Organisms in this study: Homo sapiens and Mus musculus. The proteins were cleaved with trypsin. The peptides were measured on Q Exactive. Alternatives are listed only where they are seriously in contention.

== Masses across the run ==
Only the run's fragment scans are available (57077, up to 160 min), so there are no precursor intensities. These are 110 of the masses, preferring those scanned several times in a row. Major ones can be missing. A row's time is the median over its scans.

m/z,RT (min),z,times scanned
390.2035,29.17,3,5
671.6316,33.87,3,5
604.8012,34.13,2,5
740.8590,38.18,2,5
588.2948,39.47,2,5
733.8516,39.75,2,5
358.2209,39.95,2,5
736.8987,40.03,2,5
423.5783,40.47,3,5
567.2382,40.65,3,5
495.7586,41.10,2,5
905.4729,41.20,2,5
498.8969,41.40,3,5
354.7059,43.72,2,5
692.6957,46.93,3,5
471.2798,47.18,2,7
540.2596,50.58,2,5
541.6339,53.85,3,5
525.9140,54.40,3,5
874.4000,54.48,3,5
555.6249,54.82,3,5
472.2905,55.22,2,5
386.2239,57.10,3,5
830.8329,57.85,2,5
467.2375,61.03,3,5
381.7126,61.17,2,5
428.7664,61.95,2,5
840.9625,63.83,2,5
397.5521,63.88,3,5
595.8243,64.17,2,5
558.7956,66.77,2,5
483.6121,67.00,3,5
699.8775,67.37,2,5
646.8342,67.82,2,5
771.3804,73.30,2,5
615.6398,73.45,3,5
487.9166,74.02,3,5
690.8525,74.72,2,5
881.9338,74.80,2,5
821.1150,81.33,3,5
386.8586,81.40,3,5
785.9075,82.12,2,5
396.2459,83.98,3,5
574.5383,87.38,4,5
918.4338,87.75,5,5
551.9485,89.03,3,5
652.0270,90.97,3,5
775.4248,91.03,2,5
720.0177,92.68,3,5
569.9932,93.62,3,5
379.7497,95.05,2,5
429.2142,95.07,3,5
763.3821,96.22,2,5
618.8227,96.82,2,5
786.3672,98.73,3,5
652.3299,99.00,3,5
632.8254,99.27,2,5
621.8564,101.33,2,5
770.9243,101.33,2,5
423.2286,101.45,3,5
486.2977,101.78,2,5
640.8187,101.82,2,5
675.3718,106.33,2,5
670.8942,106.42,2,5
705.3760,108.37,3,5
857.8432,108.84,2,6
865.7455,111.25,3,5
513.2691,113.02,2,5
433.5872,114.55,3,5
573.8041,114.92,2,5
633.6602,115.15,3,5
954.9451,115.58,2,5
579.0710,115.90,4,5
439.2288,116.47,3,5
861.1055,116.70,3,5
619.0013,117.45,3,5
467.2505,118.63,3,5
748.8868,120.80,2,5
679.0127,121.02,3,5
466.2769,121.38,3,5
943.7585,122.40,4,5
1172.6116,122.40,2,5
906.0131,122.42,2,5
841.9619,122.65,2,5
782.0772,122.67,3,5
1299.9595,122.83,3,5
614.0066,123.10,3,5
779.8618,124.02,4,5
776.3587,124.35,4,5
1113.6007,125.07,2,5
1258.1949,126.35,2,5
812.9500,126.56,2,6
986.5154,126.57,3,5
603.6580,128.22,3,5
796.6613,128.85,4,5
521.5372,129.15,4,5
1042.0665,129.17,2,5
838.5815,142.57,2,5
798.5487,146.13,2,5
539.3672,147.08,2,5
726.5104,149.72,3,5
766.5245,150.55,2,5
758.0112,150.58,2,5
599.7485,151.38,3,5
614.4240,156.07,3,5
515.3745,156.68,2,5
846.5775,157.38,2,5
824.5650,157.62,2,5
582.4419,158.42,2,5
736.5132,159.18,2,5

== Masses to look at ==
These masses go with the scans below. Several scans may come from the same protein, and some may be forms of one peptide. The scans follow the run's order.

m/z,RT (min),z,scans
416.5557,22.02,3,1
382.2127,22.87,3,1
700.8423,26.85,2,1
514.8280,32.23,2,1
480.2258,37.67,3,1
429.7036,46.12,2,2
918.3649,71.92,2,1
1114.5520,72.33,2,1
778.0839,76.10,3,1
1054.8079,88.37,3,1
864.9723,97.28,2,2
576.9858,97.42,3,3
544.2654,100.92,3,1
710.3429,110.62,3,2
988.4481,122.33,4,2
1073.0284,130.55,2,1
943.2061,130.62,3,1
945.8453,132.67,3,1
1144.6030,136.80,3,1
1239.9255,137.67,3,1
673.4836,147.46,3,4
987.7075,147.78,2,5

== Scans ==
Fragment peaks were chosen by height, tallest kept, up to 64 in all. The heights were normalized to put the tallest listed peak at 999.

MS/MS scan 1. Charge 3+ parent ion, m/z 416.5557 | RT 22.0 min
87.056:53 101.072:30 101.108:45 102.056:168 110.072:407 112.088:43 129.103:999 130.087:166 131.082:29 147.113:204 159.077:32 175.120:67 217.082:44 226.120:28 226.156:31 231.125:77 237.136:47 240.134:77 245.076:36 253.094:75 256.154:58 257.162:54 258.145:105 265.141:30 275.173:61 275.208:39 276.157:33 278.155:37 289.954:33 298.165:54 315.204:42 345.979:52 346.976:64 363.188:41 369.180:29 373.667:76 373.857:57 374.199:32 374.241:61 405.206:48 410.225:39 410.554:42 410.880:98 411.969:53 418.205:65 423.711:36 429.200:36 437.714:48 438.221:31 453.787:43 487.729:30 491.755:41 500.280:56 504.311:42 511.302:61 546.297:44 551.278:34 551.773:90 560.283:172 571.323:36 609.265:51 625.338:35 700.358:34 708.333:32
Top candidate: KHDEINHVQK
Confidence: 99%
Not ruled out: -
Marked peaks:
m/z 87.056: N immonium
m/z 101.072: Q immonium
m/z 101.108: a1
m/z 102.056: E immonium
m/z 110.072: H immonium
m/z 129.103: y1-H2O
m/z 130.087: y1-NH3
m/z 147.113: y1
m/z 256.154: y4++
m/z 257.162: y2-H2O
m/z 258.145: y2-NH3
m/z 275.173: y2
m/z 369.180: b6++
m/z 373.857: y9+++
m/z 374.241: y3
m/z 410.554: precursor-H2O+++
m/z 410.880: precursor-NH3+++
m/z 429.200: b7-NH3++
m/z 437.714: b7++
m/z 491.755: y8++
m/z 511.302: y4
m/z 551.278: b9++
m/z 551.773: y9-NH3++
m/z 560.283: y9++
m/z 625.338: y5

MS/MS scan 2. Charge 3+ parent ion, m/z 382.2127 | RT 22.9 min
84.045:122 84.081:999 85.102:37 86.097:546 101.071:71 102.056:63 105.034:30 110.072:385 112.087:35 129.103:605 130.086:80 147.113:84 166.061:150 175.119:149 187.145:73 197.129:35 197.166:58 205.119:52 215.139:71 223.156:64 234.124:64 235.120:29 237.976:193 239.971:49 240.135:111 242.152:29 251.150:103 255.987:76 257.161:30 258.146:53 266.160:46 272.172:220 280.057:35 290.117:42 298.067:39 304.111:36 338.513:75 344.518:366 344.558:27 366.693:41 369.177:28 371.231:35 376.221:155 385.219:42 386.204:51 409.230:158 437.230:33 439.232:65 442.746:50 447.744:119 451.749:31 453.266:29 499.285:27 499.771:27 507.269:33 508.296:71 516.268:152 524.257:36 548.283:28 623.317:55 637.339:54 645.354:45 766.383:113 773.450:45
Top candidate: IHKELDHPR
Confidence: 99%
Not ruled out: -
Marked peaks:
m/z 84.045: E-H2O immonium
m/z 84.081: K-NH3 immonium
m/z 86.097: L/I immonium
m/z 102.056: E immonium
m/z 110.072: H immonium
m/z 112.087: R-NH3 immonium
m/z 175.119: y1
m/z 205.119: y3++
m/z 223.156: a2
m/z 251.150: b2
m/z 272.172: y2
m/z 344.518: y8+++
m/z 371.231: internal KEL
m/z 409.230: y3
m/z 437.230: b7++
m/z 439.232: y7-NH3++
m/z 447.744: y7++
m/z 507.269: y8-H2O++
m/z 516.268: y8++
m/z 524.257: y4
m/z 637.339: y5
m/z 766.383: y6

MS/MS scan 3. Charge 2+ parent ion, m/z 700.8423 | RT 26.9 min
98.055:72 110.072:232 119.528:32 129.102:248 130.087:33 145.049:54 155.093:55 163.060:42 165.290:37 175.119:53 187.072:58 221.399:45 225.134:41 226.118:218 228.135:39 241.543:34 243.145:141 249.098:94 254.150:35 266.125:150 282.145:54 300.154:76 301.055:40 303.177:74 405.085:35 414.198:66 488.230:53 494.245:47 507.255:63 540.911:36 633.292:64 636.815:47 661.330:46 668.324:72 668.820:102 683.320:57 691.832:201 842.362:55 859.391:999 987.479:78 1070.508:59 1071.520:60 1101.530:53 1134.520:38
Top candidate: EGLNKPESNEQR
Confidence: 99%
Not ruled out: -
Marked peaks:
m/z 175.119: y1
m/z 187.072: b2
m/z 228.135: internal LN
m/z 243.145: internal NK
m/z 282.145: b3-H2O
m/z 300.154: b3
m/z 303.177: y2
m/z 414.198: b4
m/z 494.245: y8++
m/z 633.292: y5
m/z 691.832: precursor-H2O++
m/z 842.362: y7-NH3
m/z 859.391: y7
m/z 987.479: y8
m/z 1101.530: y9

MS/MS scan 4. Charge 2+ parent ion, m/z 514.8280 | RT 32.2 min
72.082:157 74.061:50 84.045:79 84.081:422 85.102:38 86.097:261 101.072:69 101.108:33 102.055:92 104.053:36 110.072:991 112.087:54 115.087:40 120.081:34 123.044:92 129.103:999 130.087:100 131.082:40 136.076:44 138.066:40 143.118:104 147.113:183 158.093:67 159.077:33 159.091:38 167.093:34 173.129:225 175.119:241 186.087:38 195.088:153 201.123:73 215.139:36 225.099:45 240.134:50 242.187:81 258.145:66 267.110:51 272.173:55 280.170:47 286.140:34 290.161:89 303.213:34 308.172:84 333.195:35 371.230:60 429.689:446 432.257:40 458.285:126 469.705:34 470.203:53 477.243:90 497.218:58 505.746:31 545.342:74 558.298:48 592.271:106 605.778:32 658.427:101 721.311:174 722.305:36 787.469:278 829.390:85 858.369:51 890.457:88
Top candidate: LKEILKER
Confidence: 99%
Not ruled out: -
Marked peaks:
m/z 84.045: E-H2O immonium
m/z 84.081: K-NH3 immonium
m/z 86.097: L/I immonium
m/z 101.108: K immonium
m/z 102.055: E immonium
m/z 112.087: R-NH3 immonium
m/z 158.093: y1-NH3
m/z 175.119: y1
m/z 242.187: b2
m/z 371.230: b3
m/z 432.257: y3
m/z 458.285: y7++
m/z 545.342: y4
m/z 658.427: y5
m/z 787.469: y6

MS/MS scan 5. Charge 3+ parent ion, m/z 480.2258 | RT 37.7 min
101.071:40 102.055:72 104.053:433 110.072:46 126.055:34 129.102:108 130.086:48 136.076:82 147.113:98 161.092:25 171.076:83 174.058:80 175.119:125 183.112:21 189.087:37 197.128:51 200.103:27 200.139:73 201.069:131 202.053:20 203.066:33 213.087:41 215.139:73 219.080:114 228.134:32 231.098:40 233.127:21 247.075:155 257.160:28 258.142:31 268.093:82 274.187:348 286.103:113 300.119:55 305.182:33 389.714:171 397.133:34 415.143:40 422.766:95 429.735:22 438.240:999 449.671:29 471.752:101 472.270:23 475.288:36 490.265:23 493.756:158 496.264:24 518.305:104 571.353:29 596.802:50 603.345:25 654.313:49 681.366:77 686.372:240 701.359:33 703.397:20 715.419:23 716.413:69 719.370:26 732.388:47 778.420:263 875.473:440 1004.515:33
Top candidate: MDSTEPPYSQKR
Confidence: 99%
Not ruled out: -
Marked peaks:
m/z 101.071: Q immonium
m/z 102.055: E immonium
m/z 104.053: M immonium
m/z 136.076: Y immonium
m/z 161.092: internal ST-CO
m/z 171.076: internal ST-H2O
m/z 175.119: y1
m/z 189.087: internal ST
m/z 203.066: internal DS
m/z 213.087: internal TE-H2O
m/z 219.080: a2
m/z 231.098: internal TE
m/z 247.075: b2
m/z 257.160: internal QK
m/z 389.714: y6++
m/z 438.240: y7++
m/z 493.756: y8-H2O++
m/z 518.305: y4
m/z 596.802: y10++
m/z 654.313: y11++
m/z 681.366: y5
m/z 701.359: internal PPYSQK
m/z 778.420: y6
m/z 875.473: y7
m/z 1004.515: y8

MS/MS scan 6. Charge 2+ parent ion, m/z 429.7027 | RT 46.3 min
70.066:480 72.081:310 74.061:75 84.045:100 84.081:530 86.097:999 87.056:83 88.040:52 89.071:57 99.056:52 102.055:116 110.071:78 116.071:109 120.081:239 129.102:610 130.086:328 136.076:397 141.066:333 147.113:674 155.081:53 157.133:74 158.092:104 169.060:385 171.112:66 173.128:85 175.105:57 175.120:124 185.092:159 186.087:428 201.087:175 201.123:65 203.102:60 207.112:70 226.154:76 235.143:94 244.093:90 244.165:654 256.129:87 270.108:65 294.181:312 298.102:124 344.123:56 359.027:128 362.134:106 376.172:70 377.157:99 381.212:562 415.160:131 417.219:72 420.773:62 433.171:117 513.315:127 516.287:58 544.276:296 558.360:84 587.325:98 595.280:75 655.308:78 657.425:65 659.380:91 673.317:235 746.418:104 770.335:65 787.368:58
Top candidate: ANEYSFK
Confidence: 99%
Not ruled out: -
Marked peaks:
m/z 84.045: E-H2O immonium
m/z 84.081: K-NH3 immonium
m/z 87.056: N immonium
m/z 102.055: E immonium
m/z 120.081: F immonium
m/z 129.102: y1-H2O
m/z 130.086: y1-NH3
m/z 136.076: Y immonium
m/z 147.113: y1
m/z 158.092: a2
m/z 169.060: b2-NH3
m/z 186.087: b2
m/z 294.181: y2
m/z 298.102: b3-NH3
m/z 381.212: y3
m/z 544.276: y4
m/z 655.308: y5-H2O
m/z 673.317: y5
m/z 770.335: y6-NH3
m/z 787.368: y6

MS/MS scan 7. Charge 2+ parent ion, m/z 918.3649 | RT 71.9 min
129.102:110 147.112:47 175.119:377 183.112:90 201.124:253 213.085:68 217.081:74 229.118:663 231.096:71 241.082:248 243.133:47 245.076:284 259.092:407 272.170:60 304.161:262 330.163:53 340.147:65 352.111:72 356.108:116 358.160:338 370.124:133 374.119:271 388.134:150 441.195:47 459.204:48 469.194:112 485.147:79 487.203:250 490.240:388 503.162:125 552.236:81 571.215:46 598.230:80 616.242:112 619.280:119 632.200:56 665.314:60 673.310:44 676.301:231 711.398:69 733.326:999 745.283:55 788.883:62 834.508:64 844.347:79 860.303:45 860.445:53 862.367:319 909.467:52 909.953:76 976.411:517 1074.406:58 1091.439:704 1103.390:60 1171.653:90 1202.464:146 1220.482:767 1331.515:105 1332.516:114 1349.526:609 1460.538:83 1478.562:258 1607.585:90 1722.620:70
Top candidate: LDEEEEDNEGGEWER
Confidence: 99%
Not ruled out: -
Marked peaks:
m/z 175.119: y1
m/z 201.124: a2
m/z 217.081: internal DE-CO
m/z 229.118: b2
m/z 231.096: internal EE-CO
m/z 241.082: internal EE-H2O
m/z 245.076: internal DE
m/z 259.092: internal EE
m/z 304.161: y2
m/z 330.163: a3
m/z 340.147: b3-H2O
m/z 356.108: internal DEE-H2O
m/z 358.160: b3
m/z 370.124: internal EEE-H2O
m/z 374.119: internal DEE
m/z 388.134: internal EEE
m/z 459.204: a4
m/z 469.194: b4-H2O
m/z 487.203: b4
m/z 490.240: y3
m/z 503.162: internal DEEE
m/z 598.230: b5-H2O
m/z 616.242: b5
m/z 619.280: y4
m/z 676.301: y5
m/z 733.326: y6
m/z 745.283: b6
m/z 844.347: y7-H2O
m/z 862.367: y7
m/z 976.411: y8
m/z 1074.406: y9-NH3
m/z 1091.439: y9
m/z 1103.390: b9
m/z 1202.464: y10-H2O
m/z 1220.482: y10
m/z 1331.515: y11-H2O
m/z 1332.516: y11-H2O iso1
m/z 1349.526: y11
m/z 1460.538: y12-H2O
m/z 1478.562: y12
m/z 1722.620: y14

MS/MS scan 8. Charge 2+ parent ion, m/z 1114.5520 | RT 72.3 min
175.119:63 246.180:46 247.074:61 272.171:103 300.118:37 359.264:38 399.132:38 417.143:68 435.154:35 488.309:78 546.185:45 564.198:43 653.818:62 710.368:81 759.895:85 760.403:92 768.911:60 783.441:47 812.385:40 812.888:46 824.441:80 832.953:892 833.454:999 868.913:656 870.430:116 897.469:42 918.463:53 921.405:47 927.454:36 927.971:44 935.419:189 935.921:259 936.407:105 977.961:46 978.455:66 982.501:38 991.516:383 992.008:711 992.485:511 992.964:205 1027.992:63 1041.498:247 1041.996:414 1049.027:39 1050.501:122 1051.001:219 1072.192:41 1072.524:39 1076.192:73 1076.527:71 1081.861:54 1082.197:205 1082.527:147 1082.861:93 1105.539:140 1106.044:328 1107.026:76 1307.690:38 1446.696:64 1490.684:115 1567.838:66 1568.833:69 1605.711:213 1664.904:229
Top candidate: MDSTEPPYSQKR[Dimethyl]YEEIVK
Confidence: 40%
Not ruled out: MDSTEPPYSQK[Dimethyl]RYEEIVK (confidence 40%); something unlisted (confidence 20%)
Positional isomers that this scan does not fully resolve.
Marked peaks (top candidate):
m/z 246.180: y2
m/z 247.074: b2
m/z 359.264: y3
m/z 417.143: b4-H2O
m/z 435.154: b4
m/z 488.309: y4
m/z 546.185: b5-H2O
m/z 564.198: b5
m/z 824.441: y13-NH3++
m/z 832.953: y13++
m/z 833.454: y13++ iso1
m/z 897.469: y14++
m/z 935.419: b15++
m/z 935.921: b15++ iso1
m/z 982.501: y16-H2O++
m/z 991.516: y16++
m/z 1041.498: b17++
m/z 1041.996: b17++ iso1
m/z 1049.027: y17++
m/z 1105.539: precursor-H2O++
m/z 1106.044: precursor-NH3++
m/z 1567.838: y12
m/z 1568.833: y12 iso1
m/z 1664.904: y13

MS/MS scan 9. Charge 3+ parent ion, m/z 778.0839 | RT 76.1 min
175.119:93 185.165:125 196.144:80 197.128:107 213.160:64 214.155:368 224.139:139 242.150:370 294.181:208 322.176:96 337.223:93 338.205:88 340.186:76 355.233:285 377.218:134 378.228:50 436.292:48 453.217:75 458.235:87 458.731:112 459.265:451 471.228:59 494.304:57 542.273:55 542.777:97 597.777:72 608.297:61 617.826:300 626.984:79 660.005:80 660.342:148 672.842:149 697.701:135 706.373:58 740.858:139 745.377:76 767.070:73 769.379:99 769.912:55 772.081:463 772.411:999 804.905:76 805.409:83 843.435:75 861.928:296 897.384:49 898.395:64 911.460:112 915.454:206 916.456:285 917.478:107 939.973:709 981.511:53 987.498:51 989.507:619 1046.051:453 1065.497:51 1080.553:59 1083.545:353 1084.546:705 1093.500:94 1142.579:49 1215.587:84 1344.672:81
Top candidate: QLIVGVNKMDSTEPPYSQK[Trimethyl]R
Confidence: 80%
Not ruled out: something unlisted (confidence 20%)
Marked peaks:
m/z 175.119: y1
m/z 185.165: internal IV-CO
m/z 213.160: internal IV
m/z 214.155: a2
m/z 224.139: b2-H2O
m/z 242.150: b2
m/z 337.223: b3-H2O
m/z 338.205: b3-NH3
m/z 355.233: b3
m/z 436.292: b4-H2O
m/z 459.265: y7++
m/z 617.826: y10++
m/z 660.005: y17+++
m/z 660.342: y17+++ iso1
m/z 697.701: y18+++
m/z 740.858: y12++
m/z 772.081: precursor-H2O+++
m/z 772.411: precursor-NH3+++
m/z 804.905: y13++
m/z 805.409: b15++
m/z 861.928: y14++
m/z 911.460: y15++
m/z 939.973: y16++
m/z 989.507: y17++
m/z 1046.051: y18++

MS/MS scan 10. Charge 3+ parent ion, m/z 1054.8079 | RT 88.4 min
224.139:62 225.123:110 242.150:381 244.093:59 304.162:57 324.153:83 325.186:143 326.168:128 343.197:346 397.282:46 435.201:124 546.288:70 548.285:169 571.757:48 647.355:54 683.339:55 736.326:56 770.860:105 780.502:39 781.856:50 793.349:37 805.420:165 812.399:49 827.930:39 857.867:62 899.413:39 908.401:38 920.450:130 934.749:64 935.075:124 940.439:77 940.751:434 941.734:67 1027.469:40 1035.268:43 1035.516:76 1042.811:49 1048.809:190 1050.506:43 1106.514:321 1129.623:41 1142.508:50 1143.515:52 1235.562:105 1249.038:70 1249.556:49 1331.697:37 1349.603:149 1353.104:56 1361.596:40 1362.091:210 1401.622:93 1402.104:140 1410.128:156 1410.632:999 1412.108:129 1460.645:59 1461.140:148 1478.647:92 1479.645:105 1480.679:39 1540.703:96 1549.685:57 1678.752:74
Top candidate: QLTPPEGSSKSEQ[Deamidated]DQAENEGEDSAVLMER
Confidence: 50%
Not ruled out: QLTPPEGSSKSEQDQ[Deamidated]AENEGEDSAVLMER (confidence 40%)
Positional isomers that this scan does not fully resolve.
Marked peaks (top candidate):
m/z 224.139: b2-H2O
m/z 225.123: b2-NH3
m/z 242.150: b2
m/z 244.093: internal DQ
m/z 304.162: y2
m/z 324.153: internal PPE
m/z 325.186: b3-H2O
m/z 326.168: b3-NH3
m/z 343.197: b3
m/z 435.201: y3
m/z 548.285: y4
m/z 647.355: y5
m/z 805.420: y7
m/z 920.450: y8
m/z 1048.809: precursor-H2O+++
m/z 1106.514: y10
m/z 1235.562: y11
m/z 1249.038: y23++
m/z 1349.603: y12
m/z 1362.091: y25++
m/z 1401.622: y26-H2O++
m/z 1402.104: y26-NH3++
m/z 1460.645: y13-H2O
m/z 1461.140: y27++
m/z 1478.647: y13
m/z 1479.645: y13 iso1
m/z 1549.685: y14

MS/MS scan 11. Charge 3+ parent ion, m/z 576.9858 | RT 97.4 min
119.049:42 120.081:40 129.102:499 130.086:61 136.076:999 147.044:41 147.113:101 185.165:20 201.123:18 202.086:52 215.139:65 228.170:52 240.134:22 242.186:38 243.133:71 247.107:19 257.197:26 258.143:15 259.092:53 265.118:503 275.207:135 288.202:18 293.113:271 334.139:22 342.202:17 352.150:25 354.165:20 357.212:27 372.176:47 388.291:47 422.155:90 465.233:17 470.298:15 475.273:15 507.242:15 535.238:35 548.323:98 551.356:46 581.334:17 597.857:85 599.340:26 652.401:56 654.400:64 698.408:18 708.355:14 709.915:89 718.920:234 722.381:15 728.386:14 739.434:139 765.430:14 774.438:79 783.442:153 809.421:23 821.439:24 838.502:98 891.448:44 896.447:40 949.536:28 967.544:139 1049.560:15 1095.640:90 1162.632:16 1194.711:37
Top candidate: YEEIVKEVSTYIKK
Confidence: 99%
Not ruled out: -
Marked peaks:
m/z 129.102: y1-H2O
m/z 130.086: y1-NH3
m/z 136.076: Y immonium
m/z 147.113: y1
m/z 215.139: internal EI-CO
m/z 228.170: internal VK
m/z 240.134: internal KE-H2O
m/z 242.186: internal IK
m/z 243.133: internal EI
m/z 257.197: y2-H2O
m/z 258.143: internal KE
m/z 259.092: internal EE
m/z 265.118: a2
m/z 275.207: y2
m/z 293.113: b2
m/z 334.139: internal STY-H2O
m/z 342.202: internal EIV
m/z 352.150: internal STY
m/z 354.165: internal EEI-H2O
m/z 357.212: internal VKE
m/z 372.176: internal EEI
m/z 388.291: y3
m/z 422.155: b3
m/z 465.233: internal STYI
m/z 470.298: internal EIVK
m/z 475.273: y8-H2O++
m/z 507.242: a4
m/z 535.238: b4
m/z 548.323: y9++
m/z 551.356: y4
m/z 597.857: y10++
m/z 652.401: y5
m/z 654.400: y11++
m/z 709.915: y12-H2O++
m/z 718.920: y12++
m/z 739.434: y6
m/z 774.438: y13-H2O++
m/z 783.442: y13++
m/z 838.502: y7
m/z 891.448: b7
m/z 949.536: y8-H2O
m/z 967.544: y8
m/z 1095.640: y9
m/z 1194.711: y10

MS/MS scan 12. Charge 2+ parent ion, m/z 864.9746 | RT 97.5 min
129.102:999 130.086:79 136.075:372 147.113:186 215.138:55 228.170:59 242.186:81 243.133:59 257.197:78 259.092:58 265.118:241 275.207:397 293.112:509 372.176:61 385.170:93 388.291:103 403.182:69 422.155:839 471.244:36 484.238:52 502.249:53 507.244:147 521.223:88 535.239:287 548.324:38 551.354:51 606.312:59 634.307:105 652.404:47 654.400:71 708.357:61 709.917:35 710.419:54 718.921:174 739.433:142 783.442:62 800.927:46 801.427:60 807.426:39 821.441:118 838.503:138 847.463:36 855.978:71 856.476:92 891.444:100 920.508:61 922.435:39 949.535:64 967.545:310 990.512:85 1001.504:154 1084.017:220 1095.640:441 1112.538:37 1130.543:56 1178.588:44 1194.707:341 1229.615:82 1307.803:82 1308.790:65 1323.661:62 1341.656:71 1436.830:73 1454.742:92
The same neutral mass as scan 11, in a different charge state and at about the same time. The peaks in common include that scan's y7, y8, y9, y9++, y10, y11++, y12++ and y13++.
Top candidate: YEEIVKEVSTYIKK
Confidence: 99%
Not ruled out: -
Marked peaks:
m/z 129.102: y1-H2O
m/z 130.086: y1-NH3
m/z 136.075: Y immonium
m/z 147.113: y1
m/z 215.138: internal EI-CO
m/z 228.170: internal VK
m/z 242.186: internal IK
m/z 243.133: internal EI
m/z 257.197: y2-H2O
m/z 259.092: internal EE
m/z 265.118: a2
m/z 275.207: y2
m/z 293.112: b2
m/z 372.176: internal EEI
m/z 388.291: y3
m/z 422.155: b3
m/z 471.244: internal EEIV
m/z 507.244: a4
m/z 535.239: b4
m/z 548.324: y9++
m/z 551.354: y4
m/z 606.312: a5
m/z 634.307: b5
m/z 652.404: y5
m/z 654.400: y11++
m/z 709.917: y12-H2O++
m/z 710.419: y12-H2O++ iso1
m/z 718.921: y12++
m/z 739.433: y6
m/z 783.442: y13++
m/z 838.503: y7
m/z 891.444: b7
m/z 949.535: y8-H2O
m/z 967.545: y8
m/z 990.512: b8
m/z 1095.640: y9
m/z 1178.588: b10
m/z 1194.707: y10
m/z 1341.656: b11
m/z 1436.830: y12
m/z 1454.742: b12

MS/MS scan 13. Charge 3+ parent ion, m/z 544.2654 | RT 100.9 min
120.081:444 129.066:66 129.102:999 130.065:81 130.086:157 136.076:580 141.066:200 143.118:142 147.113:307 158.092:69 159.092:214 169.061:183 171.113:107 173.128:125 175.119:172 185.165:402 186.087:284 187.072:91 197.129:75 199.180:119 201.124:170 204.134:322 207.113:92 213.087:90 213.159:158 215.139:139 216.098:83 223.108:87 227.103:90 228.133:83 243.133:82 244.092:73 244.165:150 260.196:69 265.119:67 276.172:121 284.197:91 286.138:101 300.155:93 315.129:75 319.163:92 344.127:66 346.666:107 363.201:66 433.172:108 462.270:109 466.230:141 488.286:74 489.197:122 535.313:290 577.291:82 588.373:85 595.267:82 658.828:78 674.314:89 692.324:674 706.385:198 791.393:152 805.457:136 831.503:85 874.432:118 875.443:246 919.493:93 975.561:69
Top candidate: ANEYSFKVPEFDGK
Confidence: 99%
Not ruled out: -
Marked peaks:
m/z 120.081: F immonium
m/z 129.102: y1-H2O
m/z 130.086: y1-NH3
m/z 136.076: Y immonium
m/z 147.113: y1
m/z 158.092: a2
m/z 169.061: b2-NH3
m/z 186.087: b2
m/z 204.134: y2
m/z 315.129: b3
m/z 319.163: y3
m/z 346.666: y6++
m/z 363.201: internal SFK
m/z 462.270: internal SFKV
m/z 466.230: y4
m/z 489.197: internal PEFD
m/z 595.267: y5
m/z 658.828: y11++
m/z 674.314: y6-H2O
m/z 692.324: y6
m/z 791.393: y7
m/z 919.493: y8

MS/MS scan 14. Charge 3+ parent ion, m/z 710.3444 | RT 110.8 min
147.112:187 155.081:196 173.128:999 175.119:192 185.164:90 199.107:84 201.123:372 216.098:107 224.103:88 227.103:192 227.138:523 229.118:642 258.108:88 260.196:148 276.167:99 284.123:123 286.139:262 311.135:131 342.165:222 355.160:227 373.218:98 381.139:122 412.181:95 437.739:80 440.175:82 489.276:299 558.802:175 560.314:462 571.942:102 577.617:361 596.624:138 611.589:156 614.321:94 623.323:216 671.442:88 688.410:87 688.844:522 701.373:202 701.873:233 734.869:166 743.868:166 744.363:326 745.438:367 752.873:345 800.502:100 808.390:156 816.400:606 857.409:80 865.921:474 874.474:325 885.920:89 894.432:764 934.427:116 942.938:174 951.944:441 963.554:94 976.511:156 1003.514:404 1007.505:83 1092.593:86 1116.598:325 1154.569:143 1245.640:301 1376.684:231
Top candidate: [Acetyl]-ALDGPEQMELEEGKAGSGLR
Confidence: 99%
Not ruled out: -
Marked peaks:
m/z 155.081: internal GP
m/z 175.119: y1
m/z 199.107: internal PE-CO
m/z 201.123: internal LD-CO
m/z 216.098: internal AGS
m/z 227.103: internal PE
m/z 227.138: b2
m/z 229.118: internal LD
m/z 258.108: internal EQ
m/z 284.123: internal GPE
m/z 286.139: internal LDG
m/z 342.165: b3
m/z 355.160: internal PEQ
m/z 373.218: y8++
m/z 412.181: internal GPEQ
m/z 437.739: y9++
m/z 489.276: y5
m/z 558.802: y11++
m/z 560.314: y6
m/z 596.624: y17+++
m/z 614.321: y12-H2O++
m/z 623.323: y12++
m/z 688.410: y7
m/z 688.844: y13++
m/z 743.868: y14-H2O++
m/z 744.363: y14-NH3++
m/z 752.873: y14++
m/z 808.390: y15-H2O++
m/z 857.409: y16-NH3++
m/z 865.921: y16++
m/z 874.474: y9
m/z 885.920: y17-NH3++
m/z 894.432: y17++
m/z 942.938: y18-H2O++
m/z 951.944: y18++
m/z 1003.514: y10
m/z 1116.598: y11
m/z 1245.640: y12
m/z 1376.684: y13

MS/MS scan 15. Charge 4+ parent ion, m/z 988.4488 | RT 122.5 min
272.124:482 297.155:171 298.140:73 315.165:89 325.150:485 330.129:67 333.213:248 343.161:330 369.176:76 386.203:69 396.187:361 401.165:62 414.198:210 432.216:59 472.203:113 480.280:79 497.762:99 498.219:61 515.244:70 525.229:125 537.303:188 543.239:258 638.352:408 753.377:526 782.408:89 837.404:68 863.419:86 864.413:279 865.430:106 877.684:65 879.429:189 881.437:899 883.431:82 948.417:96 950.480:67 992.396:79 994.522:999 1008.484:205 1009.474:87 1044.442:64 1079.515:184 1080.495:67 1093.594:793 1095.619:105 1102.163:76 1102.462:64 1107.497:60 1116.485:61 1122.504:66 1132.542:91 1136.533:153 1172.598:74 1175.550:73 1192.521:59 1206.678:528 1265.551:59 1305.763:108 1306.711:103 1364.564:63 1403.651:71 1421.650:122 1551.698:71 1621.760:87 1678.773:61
Top candidate: no reliable match

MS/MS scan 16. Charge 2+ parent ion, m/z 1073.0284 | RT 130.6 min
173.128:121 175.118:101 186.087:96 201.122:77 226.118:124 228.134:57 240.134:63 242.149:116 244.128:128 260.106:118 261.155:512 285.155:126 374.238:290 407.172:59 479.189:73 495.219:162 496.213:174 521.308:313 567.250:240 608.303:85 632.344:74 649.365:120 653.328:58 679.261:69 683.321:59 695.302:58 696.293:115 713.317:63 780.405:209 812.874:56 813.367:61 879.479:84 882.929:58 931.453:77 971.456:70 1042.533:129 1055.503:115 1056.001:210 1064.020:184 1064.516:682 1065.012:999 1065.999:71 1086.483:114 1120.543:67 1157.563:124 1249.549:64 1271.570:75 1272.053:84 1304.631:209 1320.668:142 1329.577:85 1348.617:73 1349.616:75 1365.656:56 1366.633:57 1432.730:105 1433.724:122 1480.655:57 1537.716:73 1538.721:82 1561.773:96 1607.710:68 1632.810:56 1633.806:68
Top candidate: QGVNNAEKFDYVMQFLNK
Confidence: 99%
Not ruled out: -
Marked peaks:
m/z 186.087: b2
m/z 228.134: internal LN
m/z 244.128: y2-NH3
m/z 260.106: internal MQ
m/z 261.155: y2
m/z 285.155: b3
m/z 374.238: y3
m/z 407.172: internal MQF
m/z 496.213: b5-NH3
m/z 521.308: y4
m/z 567.250: b6-NH3
m/z 632.344: y5-NH3
m/z 649.365: y5
m/z 683.321: b12++
m/z 695.302: b7-H2O
m/z 696.293: b7-NH3
m/z 713.317: b7
m/z 780.405: y6
m/z 812.874: b14++
m/z 879.479: y7
m/z 971.456: b9-NH3
m/z 1042.533: y8
m/z 1064.020: precursor-H2O++
m/z 1064.516: precursor-NH3++
m/z 1065.012: precursor-NH3++ iso1
m/z 1086.483: b10-NH3
m/z 1157.563: y9
m/z 1249.549: b11-NH3
m/z 1304.631: y10
m/z 1348.617: b12-NH3
m/z 1349.616: b12-NH3 iso1
m/z 1365.656: b12
m/z 1432.730: y11
m/z 1433.724: y11 iso1
m/z 1561.773: y12
m/z 1607.710: b14-NH3
m/z 1632.810: y13
m/z 1633.806: y13 iso1

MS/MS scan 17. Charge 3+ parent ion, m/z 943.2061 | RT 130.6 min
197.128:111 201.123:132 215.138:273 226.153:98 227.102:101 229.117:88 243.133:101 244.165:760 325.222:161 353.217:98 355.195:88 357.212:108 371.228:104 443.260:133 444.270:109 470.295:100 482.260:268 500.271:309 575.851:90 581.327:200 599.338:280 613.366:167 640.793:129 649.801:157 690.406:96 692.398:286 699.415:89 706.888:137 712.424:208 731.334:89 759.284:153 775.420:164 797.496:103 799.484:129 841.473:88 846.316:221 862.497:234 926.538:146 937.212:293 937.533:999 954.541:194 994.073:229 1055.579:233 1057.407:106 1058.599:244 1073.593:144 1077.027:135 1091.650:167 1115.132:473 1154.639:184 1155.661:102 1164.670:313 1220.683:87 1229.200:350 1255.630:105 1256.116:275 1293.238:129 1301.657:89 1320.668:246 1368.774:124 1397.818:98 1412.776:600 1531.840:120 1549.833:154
Top candidate: EIKEVIELPVKHPELFEALGIAQPK
Confidence: 99%
Not ruled out: -
Marked peaks:
m/z 197.128: internal PV
m/z 201.123: internal EV-CO
m/z 215.138: a2
m/z 226.153: y2-H2O
m/z 227.102: internal PE
m/z 229.117: internal EV
m/z 243.133: b2
m/z 244.165: y2
m/z 325.222: internal PVK
m/z 353.217: b3-H2O
m/z 355.195: y3-NH3
m/z 357.212: internal KEV
m/z 371.228: b3
m/z 443.260: y4
m/z 470.295: internal IKEV
m/z 482.260: b4-H2O
m/z 500.271: b4
m/z 581.327: b5-H2O
m/z 599.338: b5
m/z 613.366: y6
m/z 699.415: b12-H2O++
m/z 706.888: y13++
m/z 712.424: b6
m/z 775.420: y14++
m/z 797.496: y8
m/z 841.473: b7
m/z 862.497: y23+++
m/z 926.538: y9
m/z 937.533: y17++
m/z 954.541: b8
m/z 994.073: y18++
m/z 1055.579: y10-H2O
m/z 1058.599: y19++
m/z 1073.593: y10
m/z 1115.132: y20++
m/z 1155.661: y21-H2O++
m/z 1164.670: y21++
m/z 1220.683: y22-NH3++
m/z 1229.200: y22++
m/z 1293.238: y23++
m/z 1397.818: b12-H2O
m/z 1412.776: y13
m/z 1531.840: y14-H2O
m/z 1549.833: y14

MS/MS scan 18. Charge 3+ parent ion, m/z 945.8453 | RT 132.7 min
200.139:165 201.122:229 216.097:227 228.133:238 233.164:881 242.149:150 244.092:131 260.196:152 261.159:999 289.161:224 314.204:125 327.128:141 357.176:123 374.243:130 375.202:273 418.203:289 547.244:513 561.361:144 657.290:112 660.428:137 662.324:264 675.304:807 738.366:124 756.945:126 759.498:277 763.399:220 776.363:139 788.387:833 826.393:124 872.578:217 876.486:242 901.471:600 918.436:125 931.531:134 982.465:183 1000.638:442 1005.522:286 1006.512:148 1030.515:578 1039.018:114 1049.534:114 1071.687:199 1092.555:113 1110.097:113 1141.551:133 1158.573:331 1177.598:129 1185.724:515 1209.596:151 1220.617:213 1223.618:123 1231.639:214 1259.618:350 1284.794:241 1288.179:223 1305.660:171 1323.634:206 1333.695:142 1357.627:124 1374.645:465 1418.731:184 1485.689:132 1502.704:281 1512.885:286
Top candidate: LFLNEDDKPHNPMVNAGAIVVTSLIK
Confidence: 99%
Not ruled out: -
Marked peaks:
m/z 200.139: internal LN-CO
m/z 201.122: internal VT
m/z 216.097: internal NE-CO
m/z 228.133: internal LN
m/z 233.164: a2
m/z 242.149: internal GAI
m/z 244.092: internal NE
m/z 260.196: y2
m/z 261.159: b2
m/z 357.176: internal LNE
m/z 374.243: b3
m/z 375.202: internal FLN
m/z 561.361: y5
m/z 660.428: y6
m/z 662.324: b11++
m/z 756.945: y15++
m/z 759.498: y7
m/z 776.363: b13++
m/z 872.578: y8
m/z 918.436: b16++
m/z 982.465: b18++
m/z 1000.638: y10
m/z 1030.515: b19-NH3++
m/z 1039.018: b19++
m/z 1071.687: y11
m/z 1110.097: y21++
m/z 1185.724: y12
m/z 1209.596: b10
m/z 1223.618: b23-NH3++
m/z 1231.639: y23++
m/z 1284.794: y13
m/z 1288.179: y24++
m/z 1323.634: b11
m/z 1512.885: y15

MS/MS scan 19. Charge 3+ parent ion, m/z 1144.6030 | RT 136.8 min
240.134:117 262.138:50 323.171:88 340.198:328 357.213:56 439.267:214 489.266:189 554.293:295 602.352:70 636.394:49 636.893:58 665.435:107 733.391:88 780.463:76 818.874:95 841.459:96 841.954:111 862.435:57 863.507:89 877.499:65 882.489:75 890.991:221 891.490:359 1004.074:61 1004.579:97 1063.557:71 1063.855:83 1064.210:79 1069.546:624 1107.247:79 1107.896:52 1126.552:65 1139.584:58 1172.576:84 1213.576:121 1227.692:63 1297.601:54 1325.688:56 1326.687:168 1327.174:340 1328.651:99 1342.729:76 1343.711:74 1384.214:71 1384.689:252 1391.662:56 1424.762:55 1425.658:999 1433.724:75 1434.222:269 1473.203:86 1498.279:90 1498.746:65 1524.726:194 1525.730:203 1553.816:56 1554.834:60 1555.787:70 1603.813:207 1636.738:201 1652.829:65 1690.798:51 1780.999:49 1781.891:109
Top candidate: ILPNKVDPLVSLMMVEKVPDSTYEMIGGLDK
Confidence: 99%
Not ruled out: -
Marked peaks:
m/z 262.138: y2
m/z 340.198: internal PNK
m/z 357.213: y3-H2O
m/z 439.267: b8++
m/z 489.266: y5
m/z 554.293: internal PNKVD
m/z 602.352: y6
m/z 636.394: b12-H2O++
m/z 636.893: b12-NH3++
m/z 665.435: b6
m/z 733.391: y7
m/z 780.463: b7
m/z 862.435: y8
m/z 1004.074: b18++
m/z 1004.579: b18++ iso1
m/z 1126.552: y10
m/z 1213.576: y11
m/z 1326.687: y24++
m/z 1425.658: y13
m/z 1433.724: y26++
m/z 1524.726: y14
m/z 1525.730: y14 iso1
m/z 1652.829: y15
m/z 1781.891: y16

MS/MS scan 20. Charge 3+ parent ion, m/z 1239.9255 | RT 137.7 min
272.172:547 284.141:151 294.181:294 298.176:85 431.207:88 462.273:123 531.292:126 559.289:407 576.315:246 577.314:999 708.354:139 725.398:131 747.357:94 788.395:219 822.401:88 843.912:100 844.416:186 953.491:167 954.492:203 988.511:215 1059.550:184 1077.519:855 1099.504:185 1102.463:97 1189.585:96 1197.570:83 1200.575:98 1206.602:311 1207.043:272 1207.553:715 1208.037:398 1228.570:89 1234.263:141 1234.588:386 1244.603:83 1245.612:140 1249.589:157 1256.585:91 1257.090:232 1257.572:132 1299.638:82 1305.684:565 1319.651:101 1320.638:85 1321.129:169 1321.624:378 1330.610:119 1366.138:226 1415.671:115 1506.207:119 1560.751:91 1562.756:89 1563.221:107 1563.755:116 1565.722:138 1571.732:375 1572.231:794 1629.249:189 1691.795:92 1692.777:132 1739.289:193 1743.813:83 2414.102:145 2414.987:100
Top candidate: KIGYNPDTVAFVPISGWNGDNMLEPSANMPWFK with a sodium ion in place of a proton (+21.982 Da); the site is not settled
Confidence: 40%
Not ruled out: something unlisted (confidence 60%)
Marked peaks:
m/z 284.141: internal PW
m/z 294.181: y2
m/z 298.176: internal PIS
m/z 431.207: internal PWF
m/z 462.273: b4
m/z 559.289: b5-NH3
m/z 576.315: b5
m/z 577.314: y4
m/z 708.354: y5
m/z 788.395: b7
m/z 822.401: y6
m/z 988.511: b9
m/z 1059.550: b10
m/z 1077.519: y9
m/z 1189.585: b11-NH3
m/z 1207.043: y21++
m/z 1207.553: y21++ iso1
m/z 1305.684: b12
m/z 1319.651: y11
m/z 1321.129: b24++
m/z 1321.624: b24++ iso1
m/z 1563.221: y28-NH3++
m/z 1571.732: y28++
m/z 1572.231: y28++ iso1

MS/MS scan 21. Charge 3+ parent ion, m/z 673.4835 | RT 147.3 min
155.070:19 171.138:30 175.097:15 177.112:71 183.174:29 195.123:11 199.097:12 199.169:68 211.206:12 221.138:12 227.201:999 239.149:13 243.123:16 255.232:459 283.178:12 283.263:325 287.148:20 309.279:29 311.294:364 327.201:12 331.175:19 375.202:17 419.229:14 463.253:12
Top candidate: unidentified

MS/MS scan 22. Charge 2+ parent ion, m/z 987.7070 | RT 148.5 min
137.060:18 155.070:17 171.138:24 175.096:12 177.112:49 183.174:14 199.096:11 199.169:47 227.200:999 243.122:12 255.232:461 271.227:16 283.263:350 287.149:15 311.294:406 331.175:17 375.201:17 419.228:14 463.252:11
Top candidate: no reliable match

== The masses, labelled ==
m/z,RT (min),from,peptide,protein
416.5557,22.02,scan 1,KHDEINHVQK,KAT8
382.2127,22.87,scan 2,IHKELDHPR,TLK2 (or a close relative)
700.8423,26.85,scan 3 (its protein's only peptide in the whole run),EGLNKPESNEQR,ACTR8 (rests on one peptide)
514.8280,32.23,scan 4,LKEILKER,YARS1
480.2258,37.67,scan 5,MDSTEPPYSQKR,EEF1A1 (or a close relative)
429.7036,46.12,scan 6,ANEYSFK,PDP1
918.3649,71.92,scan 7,LDEEEEDNEGGEWER,EIF3C
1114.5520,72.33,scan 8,MDSTEPPYSQKR[Dimethyl]YEEIVK (site uncertain),EEF1A1 (or a close relative)
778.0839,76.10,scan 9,QLIVGVNKMDSTEPPYSQK[Trimethyl]R (uncertain),"EEF1A1 (or a close relative), if the peptide is right"
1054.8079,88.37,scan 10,QLTPPEGSSKSEQ[Deamidated]DQAENEGEDSAVLMER (site uncertain),EIF3C (or a close relative)
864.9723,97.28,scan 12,YEEIVKEVSTYIKK,EEF1A1 (or a close relative)
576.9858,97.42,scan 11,YEEIVKEVSTYIKK,EEF1A1 (or a close relative)
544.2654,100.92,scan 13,ANEYSFKVPEFDGK,PDP1
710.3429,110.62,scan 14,[Acetyl]-ALDGPEQMELEEGKAGSGLR,PSMC5
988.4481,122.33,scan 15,unknown,-
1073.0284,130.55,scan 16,QGVNNAEKFDYVMQFLNK,GLS
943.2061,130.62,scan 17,EIKEVIELPVKHPELFEALGIAQPK,PSMC5
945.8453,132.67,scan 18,LFLNEDDKPHNPMVNAGAIVVTSLIK,GLS
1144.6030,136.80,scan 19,ILPNKVDPLVSLMMVEKVPDSTYEMIGGLDK,PSMC5
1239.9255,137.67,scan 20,"KIGYNPDTVAFVPISGWNGDNMLEPSANMPWFK plus a sodium ion in place of a proton (+21.982 Da), site not determined (only a guess)","EEF1A1 (or a close relative), if the peptide is right"
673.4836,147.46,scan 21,unknown,-
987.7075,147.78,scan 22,unknown,-

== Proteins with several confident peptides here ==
- Scans 5, 8, 11 and 12: 3 peptides of Elongation factor 1-alpha 1 (EEF1A1, P68104). These scans cover residues 155-180 of its 462 residues. Each could also come from a close relative. Scans 9 and 20 may belong here too.
- Scans 6 and 13: 2 peptides of [Pyruvate dehydrogenase [acetyl-transferring]]-phosphatase 1, mitochondrial (PDP1, Q9P0J1). These scans cover residues 91-104 of its 537 residues.
- Scans 7 and 10: 2 peptides of Eukaryotic translation initiation factor 3 subunit C (EIF3C, Q99613). These scans cover residues 289-303 and 522-550 of its 913 residues. 1 of the peptides could also come from a close relative.
- Scans 14, 17 and 19: 3 peptides of 26S proteasome regulatory subunit 8 (PSMC5, P62195). These scans cover residues 2-21, 126-156 and 160-184 of its 406 residues.
- Scans 16 and 18: 2 peptides of Glutaminase kidney isoform, mitochondrial (GLS, O94925). These scans cover residues 321-364 of its 669 residues.